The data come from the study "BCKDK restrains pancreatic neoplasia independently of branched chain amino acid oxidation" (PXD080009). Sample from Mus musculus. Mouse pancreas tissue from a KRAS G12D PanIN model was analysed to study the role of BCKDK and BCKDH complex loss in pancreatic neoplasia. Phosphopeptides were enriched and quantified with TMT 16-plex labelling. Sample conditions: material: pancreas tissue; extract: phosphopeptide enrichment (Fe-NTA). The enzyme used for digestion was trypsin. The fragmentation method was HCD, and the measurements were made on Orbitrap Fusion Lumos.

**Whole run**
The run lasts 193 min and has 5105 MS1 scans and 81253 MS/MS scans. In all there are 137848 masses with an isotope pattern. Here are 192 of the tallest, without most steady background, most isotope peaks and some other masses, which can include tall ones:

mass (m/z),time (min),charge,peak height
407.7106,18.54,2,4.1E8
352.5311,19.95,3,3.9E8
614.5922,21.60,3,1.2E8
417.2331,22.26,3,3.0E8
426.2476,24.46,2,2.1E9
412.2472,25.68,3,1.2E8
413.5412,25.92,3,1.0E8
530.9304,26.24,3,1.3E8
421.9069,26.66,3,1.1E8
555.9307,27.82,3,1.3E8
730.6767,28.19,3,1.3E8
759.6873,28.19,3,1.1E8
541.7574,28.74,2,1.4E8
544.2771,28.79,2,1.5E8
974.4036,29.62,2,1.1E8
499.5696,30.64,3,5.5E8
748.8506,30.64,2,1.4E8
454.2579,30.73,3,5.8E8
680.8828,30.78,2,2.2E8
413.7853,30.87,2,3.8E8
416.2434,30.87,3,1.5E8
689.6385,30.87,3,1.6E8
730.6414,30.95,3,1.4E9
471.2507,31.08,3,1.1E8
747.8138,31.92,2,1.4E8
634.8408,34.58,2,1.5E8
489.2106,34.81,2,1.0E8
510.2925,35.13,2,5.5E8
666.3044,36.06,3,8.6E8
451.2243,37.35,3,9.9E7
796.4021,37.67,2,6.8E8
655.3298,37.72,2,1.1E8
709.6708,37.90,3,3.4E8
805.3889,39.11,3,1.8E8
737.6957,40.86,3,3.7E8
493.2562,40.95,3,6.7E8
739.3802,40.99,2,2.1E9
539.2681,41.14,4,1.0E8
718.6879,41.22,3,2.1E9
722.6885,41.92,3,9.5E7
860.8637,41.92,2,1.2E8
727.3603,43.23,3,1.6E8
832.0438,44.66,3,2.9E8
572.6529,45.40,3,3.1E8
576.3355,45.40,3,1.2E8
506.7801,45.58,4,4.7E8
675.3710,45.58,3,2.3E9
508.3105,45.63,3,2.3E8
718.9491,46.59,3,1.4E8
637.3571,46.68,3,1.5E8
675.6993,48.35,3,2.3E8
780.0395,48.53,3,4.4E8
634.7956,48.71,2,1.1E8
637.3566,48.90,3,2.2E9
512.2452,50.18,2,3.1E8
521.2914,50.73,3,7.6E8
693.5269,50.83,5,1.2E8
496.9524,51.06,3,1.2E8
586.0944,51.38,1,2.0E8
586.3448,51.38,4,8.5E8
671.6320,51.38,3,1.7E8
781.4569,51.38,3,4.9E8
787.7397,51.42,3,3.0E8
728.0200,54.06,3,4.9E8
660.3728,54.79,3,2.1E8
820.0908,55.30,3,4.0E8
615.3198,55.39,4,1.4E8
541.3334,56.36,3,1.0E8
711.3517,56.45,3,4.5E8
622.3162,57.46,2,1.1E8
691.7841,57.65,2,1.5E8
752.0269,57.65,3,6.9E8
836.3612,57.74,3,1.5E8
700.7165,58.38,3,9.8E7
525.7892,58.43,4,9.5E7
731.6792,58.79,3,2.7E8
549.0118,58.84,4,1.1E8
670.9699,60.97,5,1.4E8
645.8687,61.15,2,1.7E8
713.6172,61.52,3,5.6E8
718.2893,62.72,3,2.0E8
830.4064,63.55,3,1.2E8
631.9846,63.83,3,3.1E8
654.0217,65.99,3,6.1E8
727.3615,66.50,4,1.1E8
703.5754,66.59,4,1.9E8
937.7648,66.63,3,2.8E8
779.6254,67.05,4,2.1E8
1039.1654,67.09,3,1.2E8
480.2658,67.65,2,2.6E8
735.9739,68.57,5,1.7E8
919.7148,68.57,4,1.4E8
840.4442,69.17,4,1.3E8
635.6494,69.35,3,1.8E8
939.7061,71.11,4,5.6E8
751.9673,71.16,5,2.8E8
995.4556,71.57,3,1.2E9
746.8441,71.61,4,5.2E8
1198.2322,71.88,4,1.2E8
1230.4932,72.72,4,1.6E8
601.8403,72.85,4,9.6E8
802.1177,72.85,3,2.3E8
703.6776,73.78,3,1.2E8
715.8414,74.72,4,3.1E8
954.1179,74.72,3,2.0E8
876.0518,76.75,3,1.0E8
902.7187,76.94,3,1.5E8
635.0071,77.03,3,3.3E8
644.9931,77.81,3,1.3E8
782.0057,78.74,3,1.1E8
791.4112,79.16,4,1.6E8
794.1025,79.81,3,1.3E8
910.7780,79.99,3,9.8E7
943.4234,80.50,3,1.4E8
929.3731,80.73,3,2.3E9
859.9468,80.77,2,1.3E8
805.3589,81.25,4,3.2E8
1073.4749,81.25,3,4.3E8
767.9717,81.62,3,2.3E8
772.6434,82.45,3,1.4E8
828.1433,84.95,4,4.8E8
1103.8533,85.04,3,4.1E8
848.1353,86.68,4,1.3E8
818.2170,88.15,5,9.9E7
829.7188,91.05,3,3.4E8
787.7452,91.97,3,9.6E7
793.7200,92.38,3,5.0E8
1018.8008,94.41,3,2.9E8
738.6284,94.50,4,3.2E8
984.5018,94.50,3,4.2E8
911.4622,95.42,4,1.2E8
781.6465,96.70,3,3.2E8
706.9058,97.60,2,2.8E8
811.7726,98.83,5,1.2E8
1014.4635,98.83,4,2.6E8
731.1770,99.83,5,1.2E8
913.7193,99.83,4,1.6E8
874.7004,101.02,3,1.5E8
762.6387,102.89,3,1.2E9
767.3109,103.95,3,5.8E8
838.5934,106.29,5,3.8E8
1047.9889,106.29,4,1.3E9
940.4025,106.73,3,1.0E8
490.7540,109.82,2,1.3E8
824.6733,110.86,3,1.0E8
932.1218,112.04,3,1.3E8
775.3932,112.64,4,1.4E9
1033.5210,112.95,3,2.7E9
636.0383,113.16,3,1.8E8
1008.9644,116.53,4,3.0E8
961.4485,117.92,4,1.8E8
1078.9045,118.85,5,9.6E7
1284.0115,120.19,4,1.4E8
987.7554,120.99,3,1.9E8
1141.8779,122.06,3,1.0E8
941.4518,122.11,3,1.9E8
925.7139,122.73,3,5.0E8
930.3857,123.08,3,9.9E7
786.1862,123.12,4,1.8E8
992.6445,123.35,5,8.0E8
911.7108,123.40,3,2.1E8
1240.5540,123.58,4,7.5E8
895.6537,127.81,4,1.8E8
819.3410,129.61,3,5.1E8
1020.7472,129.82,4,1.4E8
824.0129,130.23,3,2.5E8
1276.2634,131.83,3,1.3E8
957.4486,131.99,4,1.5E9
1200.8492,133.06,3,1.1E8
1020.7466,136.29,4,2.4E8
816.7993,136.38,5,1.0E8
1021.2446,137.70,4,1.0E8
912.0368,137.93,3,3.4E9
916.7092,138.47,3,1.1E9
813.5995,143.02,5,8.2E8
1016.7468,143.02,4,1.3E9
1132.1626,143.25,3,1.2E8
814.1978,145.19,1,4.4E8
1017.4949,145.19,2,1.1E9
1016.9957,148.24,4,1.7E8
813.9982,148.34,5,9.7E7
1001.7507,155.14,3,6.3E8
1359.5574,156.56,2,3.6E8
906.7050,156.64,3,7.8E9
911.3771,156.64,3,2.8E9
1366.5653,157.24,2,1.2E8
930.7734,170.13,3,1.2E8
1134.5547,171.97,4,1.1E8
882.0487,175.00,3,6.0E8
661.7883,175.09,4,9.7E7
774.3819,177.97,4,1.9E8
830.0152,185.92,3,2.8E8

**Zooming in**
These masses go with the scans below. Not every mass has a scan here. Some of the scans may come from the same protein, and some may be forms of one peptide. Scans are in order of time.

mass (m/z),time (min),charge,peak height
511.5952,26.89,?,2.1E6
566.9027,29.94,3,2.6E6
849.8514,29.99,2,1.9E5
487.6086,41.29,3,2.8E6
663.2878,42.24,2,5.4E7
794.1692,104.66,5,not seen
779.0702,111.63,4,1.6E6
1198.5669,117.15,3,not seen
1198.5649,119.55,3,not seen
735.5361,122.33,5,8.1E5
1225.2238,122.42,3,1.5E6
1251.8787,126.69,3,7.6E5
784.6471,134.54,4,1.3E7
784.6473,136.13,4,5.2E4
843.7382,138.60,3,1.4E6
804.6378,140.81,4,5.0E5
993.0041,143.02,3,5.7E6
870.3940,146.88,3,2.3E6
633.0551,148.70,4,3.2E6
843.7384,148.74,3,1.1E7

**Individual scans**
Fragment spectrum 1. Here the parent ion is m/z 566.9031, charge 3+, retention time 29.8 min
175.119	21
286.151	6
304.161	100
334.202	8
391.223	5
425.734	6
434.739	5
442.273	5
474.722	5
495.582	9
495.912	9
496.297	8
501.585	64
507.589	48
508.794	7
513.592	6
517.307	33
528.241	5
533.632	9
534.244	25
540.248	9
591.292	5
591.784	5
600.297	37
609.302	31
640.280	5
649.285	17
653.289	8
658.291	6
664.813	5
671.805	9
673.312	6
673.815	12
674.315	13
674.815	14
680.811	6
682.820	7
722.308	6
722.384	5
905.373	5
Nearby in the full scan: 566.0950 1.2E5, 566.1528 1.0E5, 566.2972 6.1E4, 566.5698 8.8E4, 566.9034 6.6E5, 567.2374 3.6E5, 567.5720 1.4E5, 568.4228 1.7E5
Ranking:
1. [TMTpro]-HRS[Phospho]NS[Phospho]FSDER (prob. 0.90)
2. [TMTpro]-HRS[Phospho]NSFS[Phospho]DER (prob. 0.10)
From: AHNAK nucleoprotein (Ahnak, E9Q616)
Identified fragments for the first candidate:
- y1, 175.119
- y2-H2O, 286.151
- y2, 304.161
- b3-H3PO4^2+, 334.202
- b4-H3PO4^2+, 391.223
- b1, 442.273
- b5-H3PO4^2+, 474.722
- parent-H3PO4^3+, 534.244
- b7-H3PO4^2+, 591.784
- b8-H3PO4^2+, 649.285
- y5, 653.289
- y6-H3PO4, 722.308

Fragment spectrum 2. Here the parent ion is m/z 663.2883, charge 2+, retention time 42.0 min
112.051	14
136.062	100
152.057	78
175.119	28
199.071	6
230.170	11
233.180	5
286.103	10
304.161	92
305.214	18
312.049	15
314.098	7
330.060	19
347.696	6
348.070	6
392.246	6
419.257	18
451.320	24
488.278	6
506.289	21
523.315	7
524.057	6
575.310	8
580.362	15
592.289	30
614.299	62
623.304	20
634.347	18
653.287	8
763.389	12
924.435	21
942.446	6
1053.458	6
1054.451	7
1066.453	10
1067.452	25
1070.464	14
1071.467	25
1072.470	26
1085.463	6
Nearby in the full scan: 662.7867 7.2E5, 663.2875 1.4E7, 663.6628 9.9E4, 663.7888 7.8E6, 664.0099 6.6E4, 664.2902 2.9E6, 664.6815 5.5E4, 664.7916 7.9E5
Against scan 1, the neutral mass is about 373.13 Da lighter. Recurring here: scan 1's y1, y2 and y5.
Ranking:
1. [TMTpro]-SNS[Phospho]FSDER (prob. 0.95)
From: AHNAK nucleoprotein (Ahnak, E9Q616)
Identified fragments:
- y1, 175.119
- y2, 304.161
- tag ion, 305.214
- b1, 392.246
- b2-H2O, 488.278
- b2, 506.289
- b3-H3PO4, 575.310
- parent-H3PO4^2+, 614.299
- y5, 653.287
- b6-H3PO4, 924.435

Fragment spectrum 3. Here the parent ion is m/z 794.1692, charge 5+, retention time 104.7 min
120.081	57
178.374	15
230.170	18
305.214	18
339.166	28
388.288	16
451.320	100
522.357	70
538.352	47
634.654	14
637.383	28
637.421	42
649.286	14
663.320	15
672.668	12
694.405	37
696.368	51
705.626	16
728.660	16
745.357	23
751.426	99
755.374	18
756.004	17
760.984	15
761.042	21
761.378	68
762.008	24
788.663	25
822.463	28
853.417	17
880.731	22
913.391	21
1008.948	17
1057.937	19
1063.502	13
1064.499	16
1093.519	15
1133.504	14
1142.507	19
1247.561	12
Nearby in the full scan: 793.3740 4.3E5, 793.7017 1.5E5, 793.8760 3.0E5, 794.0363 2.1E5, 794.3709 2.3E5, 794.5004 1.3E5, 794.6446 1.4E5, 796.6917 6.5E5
Ranking:
1. [TMTpro]-HRSNS[Phospho]FS[Phospho]DEREFSAPSTPTGTLEFAGGDAK[TMTpro] (prob. 0.35)
2. [TMTpro]-HRS[Phospho]NSFS[Phospho]DEREFSAPSTPTGTLEFAGGDAK[TMTpro] (prob. 0.30)
3. [TMTpro]-HRS[Phospho]NS[Phospho]FSDEREFSAPSTPTGTLEFAGGDAK[TMTpro] (prob. 0.20)
From: AHNAK nucleoprotein (Ahnak, E9Q616)
Identified fragments for the first candidate:
- imm. F, 120.081
- tag ion, 305.214
- y1, 451.320
- y2, 522.357
- y3, 637.383
- b8-H3PO4^2+, 649.286
- y4, 694.405
- b14^3+, 705.626
- y5, 751.426
- y6, 822.463
- b14-H3PO4^2+, 1008.948
- b14^2+, 1057.937

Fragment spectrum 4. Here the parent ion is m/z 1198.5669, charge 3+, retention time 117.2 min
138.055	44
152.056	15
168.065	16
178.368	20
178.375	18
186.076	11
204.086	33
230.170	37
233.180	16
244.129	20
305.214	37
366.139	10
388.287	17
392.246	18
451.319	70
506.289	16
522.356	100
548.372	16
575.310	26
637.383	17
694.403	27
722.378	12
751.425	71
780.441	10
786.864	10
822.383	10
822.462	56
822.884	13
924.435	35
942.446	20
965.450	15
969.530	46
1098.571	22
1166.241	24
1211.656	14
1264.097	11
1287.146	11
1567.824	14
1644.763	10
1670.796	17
Ranking:
1. [TMTpro]-SNSFSDEREFS[Phospho]APSTPTGTLEFAGGDAK[TMTpro] (prob. 0.50)
2. [TMTpro]-SNS[Phospho]FSDEREFSAPSTPTGTLEFAGGDAK[TMTpro] (prob. 0.35)
3. [TMTpro]-SNSFS[Phospho]DEREFSAPSTPTGTLEFAGGDAK[TMTpro] (prob. 0.10)
From: AHNAK nucleoprotein (Ahnak, E9Q616)
Identified fragments for the first candidate:
- tag ion, 305.214
- b1, 392.246
- y1, 451.319
- b2, 506.289
- y2, 522.356
- b3-H2O, 575.310
- y3, 637.383
- y4, 694.403
- b4-H2O, 722.378
- y5, 751.425
- b11-H3PO4^2+, 786.864
- b12-H3PO4^2+, 822.383
- y6, 822.462
- b12-H3PO4^2+ 13C, 822.884
- b6-H2O, 924.435
- b6, 942.446
- y7, 969.530
- y8, 1098.571
- y9, 1211.656
- b21-H3PO4^2+, 1264.097
- y13, 1567.824

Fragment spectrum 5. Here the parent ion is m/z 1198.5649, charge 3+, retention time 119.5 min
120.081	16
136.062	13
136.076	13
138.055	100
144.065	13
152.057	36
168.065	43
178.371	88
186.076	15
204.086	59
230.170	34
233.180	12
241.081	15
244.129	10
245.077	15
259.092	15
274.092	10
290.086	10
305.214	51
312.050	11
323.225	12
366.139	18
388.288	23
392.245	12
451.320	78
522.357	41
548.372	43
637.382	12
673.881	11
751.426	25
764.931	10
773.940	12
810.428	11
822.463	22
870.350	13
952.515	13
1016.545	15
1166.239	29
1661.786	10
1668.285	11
Ranking:
1. [TMTpro]-SNS[Phospho]FSDEREFSAPSTPTGTLEFAGGDAK[TMTpro] (prob. 0.15)
2. [TMTpro]-SNSFSDEREFSAPST[Phospho]PTGTLEFAGGDAK[TMTpro] (prob. 0.15)
3. [TMTpro]-SNSFS[Phospho]DEREFSAPSTPTGTLEFAGGDAK[TMTpro] (prob. 0.15)
4. [TMTpro]-SNSFSDEREFSAPS[Phospho]TPTGTLEFAGGDAK[TMTpro] (prob. 0.10)
From: AHNAK nucleoprotein (Ahnak, E9Q616), if the peptide is right
Identified fragments for the first candidate:
- imm. F, 120.081
- tag ion, 305.214
- b1, 392.245
- y1, 451.320
- y2, 522.357
- y3, 637.382
- y5, 751.426
- y6, 822.463

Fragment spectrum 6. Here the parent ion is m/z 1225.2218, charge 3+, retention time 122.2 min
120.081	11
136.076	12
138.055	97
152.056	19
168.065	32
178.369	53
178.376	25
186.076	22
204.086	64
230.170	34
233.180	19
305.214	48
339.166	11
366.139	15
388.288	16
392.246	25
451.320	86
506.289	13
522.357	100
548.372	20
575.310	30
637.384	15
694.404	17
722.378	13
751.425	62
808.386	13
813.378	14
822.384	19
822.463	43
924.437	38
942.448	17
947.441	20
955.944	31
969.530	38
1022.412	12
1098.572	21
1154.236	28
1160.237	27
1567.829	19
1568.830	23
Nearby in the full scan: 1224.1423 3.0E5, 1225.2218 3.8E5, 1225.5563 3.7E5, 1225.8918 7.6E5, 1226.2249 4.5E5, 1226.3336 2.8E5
Ranking:
1. [TMTpro]-SNS[Phospho]FSDEREFSAPST[Phospho]PTGTLEFAGGDAK[TMTpro] (prob. 0.50)
2. [TMTpro]-SNS[Phospho]FSDEREFSAPS[Phospho]TPTGTLEFAGGDAK[TMTpro] (prob. 0.25)
3. [TMTpro]-SNSFS[Phospho]DEREFSAPST[Phospho]PTGTLEFAGGDAK[TMTpro] (prob. 0.05)
From: AHNAK nucleoprotein (Ahnak, E9Q616)
Identified fragments for the first candidate:
- imm. F, 120.081
- tag ion, 305.214
- b1, 392.246
- y1, 451.320
- b2, 506.289
- y2, 522.357
- b3-H3PO4, 575.310
- y3, 637.384
- y4, 694.404
- b4-H3PO4, 722.378
- y5, 751.425
- b12-H3PO4^2+, 822.384
- y6, 822.463
- b6-H3PO4, 924.437
- y7, 969.530
- b6, 1022.412
- y8, 1098.572
- y13, 1567.829
- y13 13C, 1568.830

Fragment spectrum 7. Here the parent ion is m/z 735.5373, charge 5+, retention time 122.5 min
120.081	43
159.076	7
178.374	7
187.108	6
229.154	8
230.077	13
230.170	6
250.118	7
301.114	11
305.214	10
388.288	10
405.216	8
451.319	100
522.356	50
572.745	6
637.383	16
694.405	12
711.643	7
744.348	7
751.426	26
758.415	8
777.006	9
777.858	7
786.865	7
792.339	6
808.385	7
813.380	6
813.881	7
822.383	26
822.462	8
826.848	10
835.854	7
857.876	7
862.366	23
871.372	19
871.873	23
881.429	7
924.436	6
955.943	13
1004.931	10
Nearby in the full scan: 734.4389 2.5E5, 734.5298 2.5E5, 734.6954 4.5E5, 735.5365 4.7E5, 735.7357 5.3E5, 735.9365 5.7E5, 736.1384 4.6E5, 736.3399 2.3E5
Ranking:
1. [TMTpro]-SNS[Phospho]FSDEREFSAPST[Phospho]PTGTLEFAGGDAK[TMTpro] (prob. 0.25)
2. [TMTpro]-S[Phospho]NSFSDEREFSAPST[Phospho]PTGTLEFAGGDAK[TMTpro] (prob. 0.20)
3. [TMTpro]-SNSFS[Phospho]DEREFSAPST[Phospho]PTGTLEFAGGDAK[TMTpro] (prob. 0.15)
4. [TMTpro]-SNS[Phospho]FSDEREFSAPS[Phospho]TPTGTLEFAGGDAK[TMTpro] (prob. 0.10)
From: AHNAK nucleoprotein (Ahnak, E9Q616), if the peptide is right
Identified fragments for the first candidate:
- imm. F, 120.081
- SA internal, 159.076
- GGD internal, 230.077
- AGGD internal, 301.114
- tag ion, 305.214
- y1, 451.319
- y2, 522.356
- y3, 637.383
- y4, 694.405
- y5, 751.426
- b11-H3PO4^2+, 786.865
- b10^2+, 792.339
- b12-H3PO4^2+, 822.383
- y6, 822.462
- b11-H2O^2+, 826.848
- b11^2+, 835.854
- b12-H2O^2+, 862.366
- b12^2+, 871.372
- b12^2+ 13C, 871.873
- b6-H3PO4, 924.436
- b15-H3PO4^2+, 1004.931

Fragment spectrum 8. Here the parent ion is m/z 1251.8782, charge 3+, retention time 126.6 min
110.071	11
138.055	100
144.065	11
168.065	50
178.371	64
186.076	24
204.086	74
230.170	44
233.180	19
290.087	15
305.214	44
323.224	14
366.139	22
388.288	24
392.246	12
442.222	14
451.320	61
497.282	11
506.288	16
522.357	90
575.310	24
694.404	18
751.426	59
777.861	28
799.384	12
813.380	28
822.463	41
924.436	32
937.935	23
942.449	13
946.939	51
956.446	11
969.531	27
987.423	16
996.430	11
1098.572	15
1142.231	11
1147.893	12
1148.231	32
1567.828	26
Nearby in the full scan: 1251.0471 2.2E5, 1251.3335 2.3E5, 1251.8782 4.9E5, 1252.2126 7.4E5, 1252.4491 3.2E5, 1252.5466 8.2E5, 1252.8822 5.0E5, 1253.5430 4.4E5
Ranking:
1. [TMTpro]-SNSFSDEREFS[Phospho]APS[Phospho]T[Phospho]PTGTLEFAGGDAK[TMTpro] (prob. 0.20)
2. [TMTpro]-SNS[Phospho]FSDEREFSAPS[Phospho]T[Phospho]PTGTLEFAGGDAK[TMTpro] (prob. 0.15)
3. [TMTpro]-SNS[Phospho]FSDEREFS[Phospho]APST[Phospho]PTGTLEFAGGDAK[TMTpro] (prob. 0.15)
4. [TMTpro]-SNS[Phospho]FSDEREFS[Phospho]APS[Phospho]TPTGTLEFAGGDAK[TMTpro] (prob. 0.10)
From: AHNAK nucleoprotein (Ahnak, E9Q616), if the peptide is right
Identified fragments for the first candidate:
- tag ion, 305.214
- b1, 392.246
- y1, 451.320
- b2, 506.288
- y2, 522.357
- b3-H2O, 575.310
- y4, 694.404
- y5, 751.426
- y6, 822.463
- b6-H2O, 924.436
- b6, 942.449
- y7, 969.531
- y8, 1098.572
- y13, 1567.828

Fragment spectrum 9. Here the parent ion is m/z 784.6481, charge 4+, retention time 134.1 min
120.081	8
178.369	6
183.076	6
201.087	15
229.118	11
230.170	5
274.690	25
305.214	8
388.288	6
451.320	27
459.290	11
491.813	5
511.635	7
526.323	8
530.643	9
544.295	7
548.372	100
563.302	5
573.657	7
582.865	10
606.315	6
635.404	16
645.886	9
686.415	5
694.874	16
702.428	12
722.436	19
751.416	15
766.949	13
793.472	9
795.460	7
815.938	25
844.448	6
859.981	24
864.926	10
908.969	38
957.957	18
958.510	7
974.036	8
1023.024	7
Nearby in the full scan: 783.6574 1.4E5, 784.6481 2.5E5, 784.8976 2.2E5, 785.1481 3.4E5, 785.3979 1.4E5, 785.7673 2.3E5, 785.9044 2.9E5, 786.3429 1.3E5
Ranking:
1. [TMTpro]-SSK[TMTpro]AS[Phospho]LGS[Phospho]LEGEVEAEASSPK[TMTpro] (prob. 0.70)
2. [TMTpro]-S[Phospho]SK[TMTpro]ASLGS[Phospho]LEGEVEAEASSPK[TMTpro] (prob. 0.15)
3. [TMTpro]-SS[Phospho]K[TMTpro]ASLGS[Phospho]LEGEVEAEASSPK[TMTpro] (prob. 0.10)
From: AHNAK nucleoprotein (Ahnak, E9Q616)
Identified fragments for the first candidate:
- EA-H2O internal, 183.076
- EA internal, 201.087
- EV internal, 229.118
- y2^2+, 274.690
- tag ion, 305.214
- y1, 451.320
- b4^2+, 491.813
- b5-H3PO4^2+, 526.323
- y2, 548.372
- b6-H3PO4^2+, 582.865
- y3, 635.404
- b8-H3PO4^2+, 694.874
- y4, 722.436
- b9-H3PO4^2+, 751.416
- y5, 793.472
- b10-H3PO4^2+, 815.938
- b11-H3PO4^2+, 844.448
- b10^2+, 864.926
- b12-H3PO4^2+, 908.969
- b12^2+, 957.957
- b13-H3PO4^2+, 958.510
- b14-H3PO4^2+, 1023.024

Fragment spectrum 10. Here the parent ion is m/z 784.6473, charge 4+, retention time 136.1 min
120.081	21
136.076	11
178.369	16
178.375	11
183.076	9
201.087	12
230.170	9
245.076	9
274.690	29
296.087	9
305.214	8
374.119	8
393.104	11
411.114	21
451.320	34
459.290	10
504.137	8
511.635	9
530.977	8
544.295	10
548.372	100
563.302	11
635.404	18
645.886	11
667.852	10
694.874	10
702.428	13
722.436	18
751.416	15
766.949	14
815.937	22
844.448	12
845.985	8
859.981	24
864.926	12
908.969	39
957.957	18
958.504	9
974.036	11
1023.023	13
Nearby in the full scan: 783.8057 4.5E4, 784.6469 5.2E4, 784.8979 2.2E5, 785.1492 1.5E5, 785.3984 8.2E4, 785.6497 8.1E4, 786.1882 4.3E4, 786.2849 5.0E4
Ranking:
1. [TMTpro]-S[Phospho]SK[TMTpro]AS[Phospho]LGSLEGEVEAEASSPK[TMTpro] (prob. 0.25)
2. [TMTpro]-SSK[TMTpro]AS[Phospho]LGS[Phospho]LEGEVEAEASSPK[TMTpro] (prob. 0.15)
3. [TMTpro]-SS[Phospho]K[TMTpro]AS[Phospho]LGSLEGEVEAEASSPK[TMTpro] (prob. 0.15)
4. [TMTpro]-S[Phospho]SK[TMTpro]ASLGS[Phospho]LEGEVEAEASSPK[TMTpro] (prob. 0.15)
From: AHNAK nucleoprotein (Ahnak, E9Q616), if the peptide is right
Identified fragments for the first candidate:
- EA-H2O internal, 183.076
- EA internal, 201.087
- y2^2+, 274.690
- tag ion, 305.214
- y1, 451.320
- y2, 548.372
- y3, 635.404
- b8-H3PO4^2+, 694.874
- y4, 722.436
- b9-H3PO4^2+, 751.416
- b10-H3PO4^2+, 815.937
- b11-H3PO4^2+, 844.448
- b10^2+, 864.926
- b12-H3PO4^2+, 908.969
- b12^2+, 957.957
- b13-H3PO4^2+, 958.504
- b14-H3PO4^2+, 1023.023

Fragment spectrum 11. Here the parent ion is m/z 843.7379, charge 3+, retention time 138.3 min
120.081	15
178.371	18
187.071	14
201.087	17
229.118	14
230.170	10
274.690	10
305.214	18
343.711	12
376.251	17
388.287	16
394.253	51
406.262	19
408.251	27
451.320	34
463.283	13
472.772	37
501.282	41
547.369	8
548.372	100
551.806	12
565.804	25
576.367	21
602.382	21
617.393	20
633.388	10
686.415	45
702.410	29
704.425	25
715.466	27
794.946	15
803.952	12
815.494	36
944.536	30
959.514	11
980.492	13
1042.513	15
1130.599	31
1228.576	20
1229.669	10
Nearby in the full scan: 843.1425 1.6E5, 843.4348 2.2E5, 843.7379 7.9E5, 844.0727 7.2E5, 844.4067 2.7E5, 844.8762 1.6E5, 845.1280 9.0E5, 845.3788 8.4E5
Ranking:
1. [TMTpro]-ASLGS[Phospho]LEGEVEAEASS[Phospho]PK[TMTpro] (prob. 0.95)
From: AHNAK nucleoprotein (Ahnak, E9Q616)
Identified fragments:
- EG internal, 187.071
- EA internal, 201.087
- EV internal, 229.118
- y2^2+, 274.690
- tag ion, 305.214
- b1, 376.251
- y1, 451.320
- b2, 463.283
- y2, 548.372
- b3, 576.367
- y3-H3PO4, 617.393
- b4, 633.388
- b5-H3PO4, 702.410
- y4-H3PO4, 704.425
- b6-H3PO4, 815.494
- b7-H3PO4, 944.536
- b7, 1042.513
- b9-H3PO4, 1130.599
- b9, 1228.576
- b10-H3PO4, 1229.669

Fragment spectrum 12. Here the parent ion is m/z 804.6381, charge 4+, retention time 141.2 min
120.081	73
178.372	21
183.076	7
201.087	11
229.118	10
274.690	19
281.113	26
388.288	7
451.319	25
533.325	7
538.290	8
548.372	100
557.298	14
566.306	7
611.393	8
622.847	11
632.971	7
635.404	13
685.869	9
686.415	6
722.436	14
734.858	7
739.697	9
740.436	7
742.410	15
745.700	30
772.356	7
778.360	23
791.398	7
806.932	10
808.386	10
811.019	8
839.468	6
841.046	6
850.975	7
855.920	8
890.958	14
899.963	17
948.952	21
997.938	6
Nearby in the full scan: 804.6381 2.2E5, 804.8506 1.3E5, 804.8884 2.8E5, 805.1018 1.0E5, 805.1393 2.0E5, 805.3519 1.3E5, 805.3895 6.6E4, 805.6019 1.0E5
Ranking:
1. [TMTpro]-SS[Phospho]K[TMTpro]AS[Phospho]LGS[Phospho]LEGEVEAEASSPK[TMTpro] (prob. 0.35)
2. [TMTpro]-S[Phospho]S[Phospho]K[TMTpro]ASLGS[Phospho]LEGEVEAEASSPK[TMTpro] (prob. 0.35)
3. [TMTpro]-S[Phospho]SK[TMTpro]AS[Phospho]LGS[Phospho]LEGEVEAEASSPK[TMTpro] (prob. 0.25)
From: AHNAK nucleoprotein (Ahnak, E9Q616)
Identified fragments for the first candidate:
- y2^2+, 274.690
- y1, 451.319
- y2, 548.372
- b5-H3PO4^2+, 566.306
- b6-H3PO4^2+, 622.847
- y3, 635.404
- y4, 722.436
- b8-H3PO4^2+, 734.858
- b9-H3PO4^2+, 791.398
- b10-H3PO4^2+, 855.920
- b12-H3PO4^2+, 948.952
- b12^2+, 997.938

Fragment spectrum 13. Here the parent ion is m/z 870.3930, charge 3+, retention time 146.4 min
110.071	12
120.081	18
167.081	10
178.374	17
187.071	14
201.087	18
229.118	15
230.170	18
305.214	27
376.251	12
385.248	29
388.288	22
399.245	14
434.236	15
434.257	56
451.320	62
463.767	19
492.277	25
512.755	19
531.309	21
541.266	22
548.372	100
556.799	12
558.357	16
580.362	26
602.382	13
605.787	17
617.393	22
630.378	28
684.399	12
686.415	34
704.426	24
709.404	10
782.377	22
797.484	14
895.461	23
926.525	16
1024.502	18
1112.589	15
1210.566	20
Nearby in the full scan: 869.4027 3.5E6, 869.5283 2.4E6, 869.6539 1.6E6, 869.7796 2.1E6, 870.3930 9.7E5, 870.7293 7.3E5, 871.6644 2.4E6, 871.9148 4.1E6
Compared with scan 11, the neutral mass is about 79.97 Da heavier. Recurring here: scan 11's b1, y1 and y2.
Ranking:
1. [TMTpro]-AS[Phospho]LGS[Phospho]LEGEVEAEASS[Phospho]PK[TMTpro] (prob. 0.95)
From: AHNAK nucleoprotein (Ahnak, E9Q616)
Identified fragments:
- tag ion, 305.214
- b1, 376.251
- y1, 451.320
- y2, 548.372
- b3-H3PO4, 558.357
- y3-H3PO4, 617.393
- y4-H3PO4, 704.426
- b5-H3PO4, 782.377
- b6-H3PO4, 895.461
- b7-H3PO4, 1024.502
- b9-H3PO4, 1210.566

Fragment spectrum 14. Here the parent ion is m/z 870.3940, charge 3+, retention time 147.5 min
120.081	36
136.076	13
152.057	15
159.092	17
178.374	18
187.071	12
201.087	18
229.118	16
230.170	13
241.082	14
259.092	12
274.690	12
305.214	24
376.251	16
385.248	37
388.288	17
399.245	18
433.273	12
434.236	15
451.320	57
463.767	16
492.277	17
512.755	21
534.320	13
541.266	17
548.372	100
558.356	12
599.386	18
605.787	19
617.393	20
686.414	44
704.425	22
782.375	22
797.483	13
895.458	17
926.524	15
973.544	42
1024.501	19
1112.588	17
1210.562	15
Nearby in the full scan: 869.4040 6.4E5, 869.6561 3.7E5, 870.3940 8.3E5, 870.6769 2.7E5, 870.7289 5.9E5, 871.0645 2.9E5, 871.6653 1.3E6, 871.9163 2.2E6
Same precursor as scan 13. Recurring here: scan 13's b1, y1 and y2.
Ranking:
1. [TMTpro]-AS[Phospho]LGS[Phospho]LEGEVEAEASS[Phospho]PK[TMTpro] (prob. 0.90)
From: AHNAK nucleoprotein (Ahnak, E9Q616)
Identified fragments:
- y2^2+, 274.690
- tag ion, 305.214
- b1, 376.251
- y1, 451.320
- y2, 548.372
- b3-H3PO4, 558.356
- y3-H3PO4, 617.393
- y4-H3PO4, 704.425
- b5-H3PO4, 782.375
- b6-H3PO4, 895.458
- b7-H3PO4, 1024.501
- b9-H3PO4, 1210.562

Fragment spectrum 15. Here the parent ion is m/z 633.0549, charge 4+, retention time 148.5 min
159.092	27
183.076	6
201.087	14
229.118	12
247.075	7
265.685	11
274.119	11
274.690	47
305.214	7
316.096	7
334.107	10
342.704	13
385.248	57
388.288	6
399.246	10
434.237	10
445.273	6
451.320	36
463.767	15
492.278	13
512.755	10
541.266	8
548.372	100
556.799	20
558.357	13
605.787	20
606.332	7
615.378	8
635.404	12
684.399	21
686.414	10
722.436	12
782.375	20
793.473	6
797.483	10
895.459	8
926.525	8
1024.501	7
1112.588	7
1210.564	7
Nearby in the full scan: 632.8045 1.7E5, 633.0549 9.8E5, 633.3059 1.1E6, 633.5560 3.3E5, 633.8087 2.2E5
The same neutral mass as scan 11, in a different charge state, but 10 min later. A modification may sit on another residue here, which would move the fragments between the two sites. The peaks in common include scan 11's y1, y2 and y2^2+.
Ranking:
1. [TMTpro]-AS[Phospho]LGS[Phospho]LEGEVEAEASSPK[TMTpro] (prob. 0.99)
From: AHNAK nucleoprotein (Ahnak, E9Q616)
Identified fragments:
- EA-H2O internal, 183.076
- EA internal, 201.087
- EV internal, 229.118
- y2^2+, 274.690
- tag ion, 305.214
- b2-H3PO4, 445.273
- y1, 451.320
- y2, 548.372
- b3-H3PO4, 558.357
- b4-H3PO4, 615.378
- y3, 635.404
- y4, 722.436
- b5-H3PO4, 782.375
- y5, 793.473
- b6-H3PO4, 895.459
- b7-H3PO4, 1024.501
- b9-H3PO4, 1210.564

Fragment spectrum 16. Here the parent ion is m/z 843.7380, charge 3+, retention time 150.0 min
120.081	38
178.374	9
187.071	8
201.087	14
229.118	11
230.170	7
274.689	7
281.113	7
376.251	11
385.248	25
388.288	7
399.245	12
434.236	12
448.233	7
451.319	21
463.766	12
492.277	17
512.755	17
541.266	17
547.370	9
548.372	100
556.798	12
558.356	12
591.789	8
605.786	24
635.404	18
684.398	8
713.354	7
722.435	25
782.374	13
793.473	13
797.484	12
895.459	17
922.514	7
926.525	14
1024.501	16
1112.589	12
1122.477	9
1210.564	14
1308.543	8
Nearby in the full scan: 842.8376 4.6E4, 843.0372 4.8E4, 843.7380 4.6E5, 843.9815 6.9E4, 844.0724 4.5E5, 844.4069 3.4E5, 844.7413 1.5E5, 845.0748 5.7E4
The same precursor as scan 11, but 12 min later. A modification may sit on another residue here, which would move the fragments between the two sites. Recurring here: scan 11's b1, y1, y2 and y2^2+.
Ranking:
1. [TMTpro]-AS[Phospho]LGS[Phospho]LEGEVEAEASSPK[TMTpro] (prob. 0.99)
From: AHNAK nucleoprotein (Ahnak, E9Q616)
Identified fragments:
- EG internal, 187.071
- EA internal, 201.087
- EV internal, 229.118
- y2^2+, 274.689
- b1, 376.251
- y1, 451.319
- y2, 548.372
- b3-H3PO4, 558.356
- y3, 635.404
- b4, 713.354
- y4, 722.435
- b5-H3PO4, 782.374
- y5, 793.473
- b6-H3PO4, 895.459
- y6, 922.514
- b7-H3PO4, 1024.501
- b7, 1122.477
- b9-H3PO4, 1210.564
- b9, 1308.543

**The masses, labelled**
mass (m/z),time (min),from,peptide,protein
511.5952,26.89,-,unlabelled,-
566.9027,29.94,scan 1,[TMTpro]-HRS[Phospho]NS[Phospho]FSDER (site uncertain),Ahnak
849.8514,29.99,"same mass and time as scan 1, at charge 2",[TMTpro]-HRS[Phospho]NS[Phospho]FSDER (site uncertain),Ahnak
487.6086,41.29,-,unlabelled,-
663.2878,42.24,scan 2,[TMTpro]-SNS[Phospho]FSDER,Ahnak
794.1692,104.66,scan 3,[TMTpro]-HRSNS[Phospho]FS[Phospho]DEREFSAPSTPTGTLEFAGGDAK[TMTpro] (site uncertain),Ahnak
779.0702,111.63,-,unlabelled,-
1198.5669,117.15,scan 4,[TMTpro]-SNSFSDEREFS[Phospho]APSTPTGTLEFAGGDAK[TMTpro] (site uncertain),Ahnak
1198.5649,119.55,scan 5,[TMTpro]-SNS[Phospho]FSDEREFSAPSTPTGTLEFAGGDAK[TMTpro] (only a guess),"Ahnak, if the peptide is right"
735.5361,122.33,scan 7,[TMTpro]-SNS[Phospho]FSDEREFSAPST[Phospho]PTGTLEFAGGDAK[TMTpro] (only a guess),"Ahnak, if the peptide is right"
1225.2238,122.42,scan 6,[TMTpro]-SNS[Phospho]FSDEREFSAPST[Phospho]PTGTLEFAGGDAK[TMTpro] (site uncertain),Ahnak
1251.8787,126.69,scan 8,[TMTpro]-SNSFSDEREFS[Phospho]APS[Phospho]T[Phospho]PTGTLEFAGGDAK[TMTpro] (only a guess),"Ahnak, if the peptide is right"
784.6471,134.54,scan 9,[TMTpro]-SSK[TMTpro]AS[Phospho]LGS[Phospho]LEGEVEAEASSPK[TMTpro] (site uncertain),Ahnak
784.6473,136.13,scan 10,[TMTpro]-S[Phospho]SK[TMTpro]AS[Phospho]LGSLEGEVEAEASSPK[TMTpro] (only a guess),"Ahnak, if the peptide is right"
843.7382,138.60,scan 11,[TMTpro]-ASLGS[Phospho]LEGEVEAEASS[Phospho]PK[TMTpro],Ahnak
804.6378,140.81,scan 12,[TMTpro]-SS[Phospho]K[TMTpro]AS[Phospho]LGS[Phospho]LEGEVEAEASSPK[TMTpro] (site uncertain),Ahnak
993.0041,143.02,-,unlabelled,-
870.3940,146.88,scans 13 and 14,[TMTpro]-AS[Phospho]LGS[Phospho]LEGEVEAEASS[Phospho]PK[TMTpro],Ahnak
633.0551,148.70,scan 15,[TMTpro]-AS[Phospho]LGS[Phospho]LEGEVEAEASSPK[TMTpro],Ahnak
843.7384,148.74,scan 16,[TMTpro]-AS[Phospho]LGS[Phospho]LEGEVEAEASSPK[TMTpro],Ahnak

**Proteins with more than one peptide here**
- Scans 1, 2, 3, 4, 6, 9, 11, 12, 13, 14, 15 and 16: 6 peptides of AHNAK nucleoprotein (Ahnak, E9Q616). These scans cover residues 5518-5538 and 5551-5580 of its 5656 residues. Scans 5, 7, 8 and 10 may belong here too.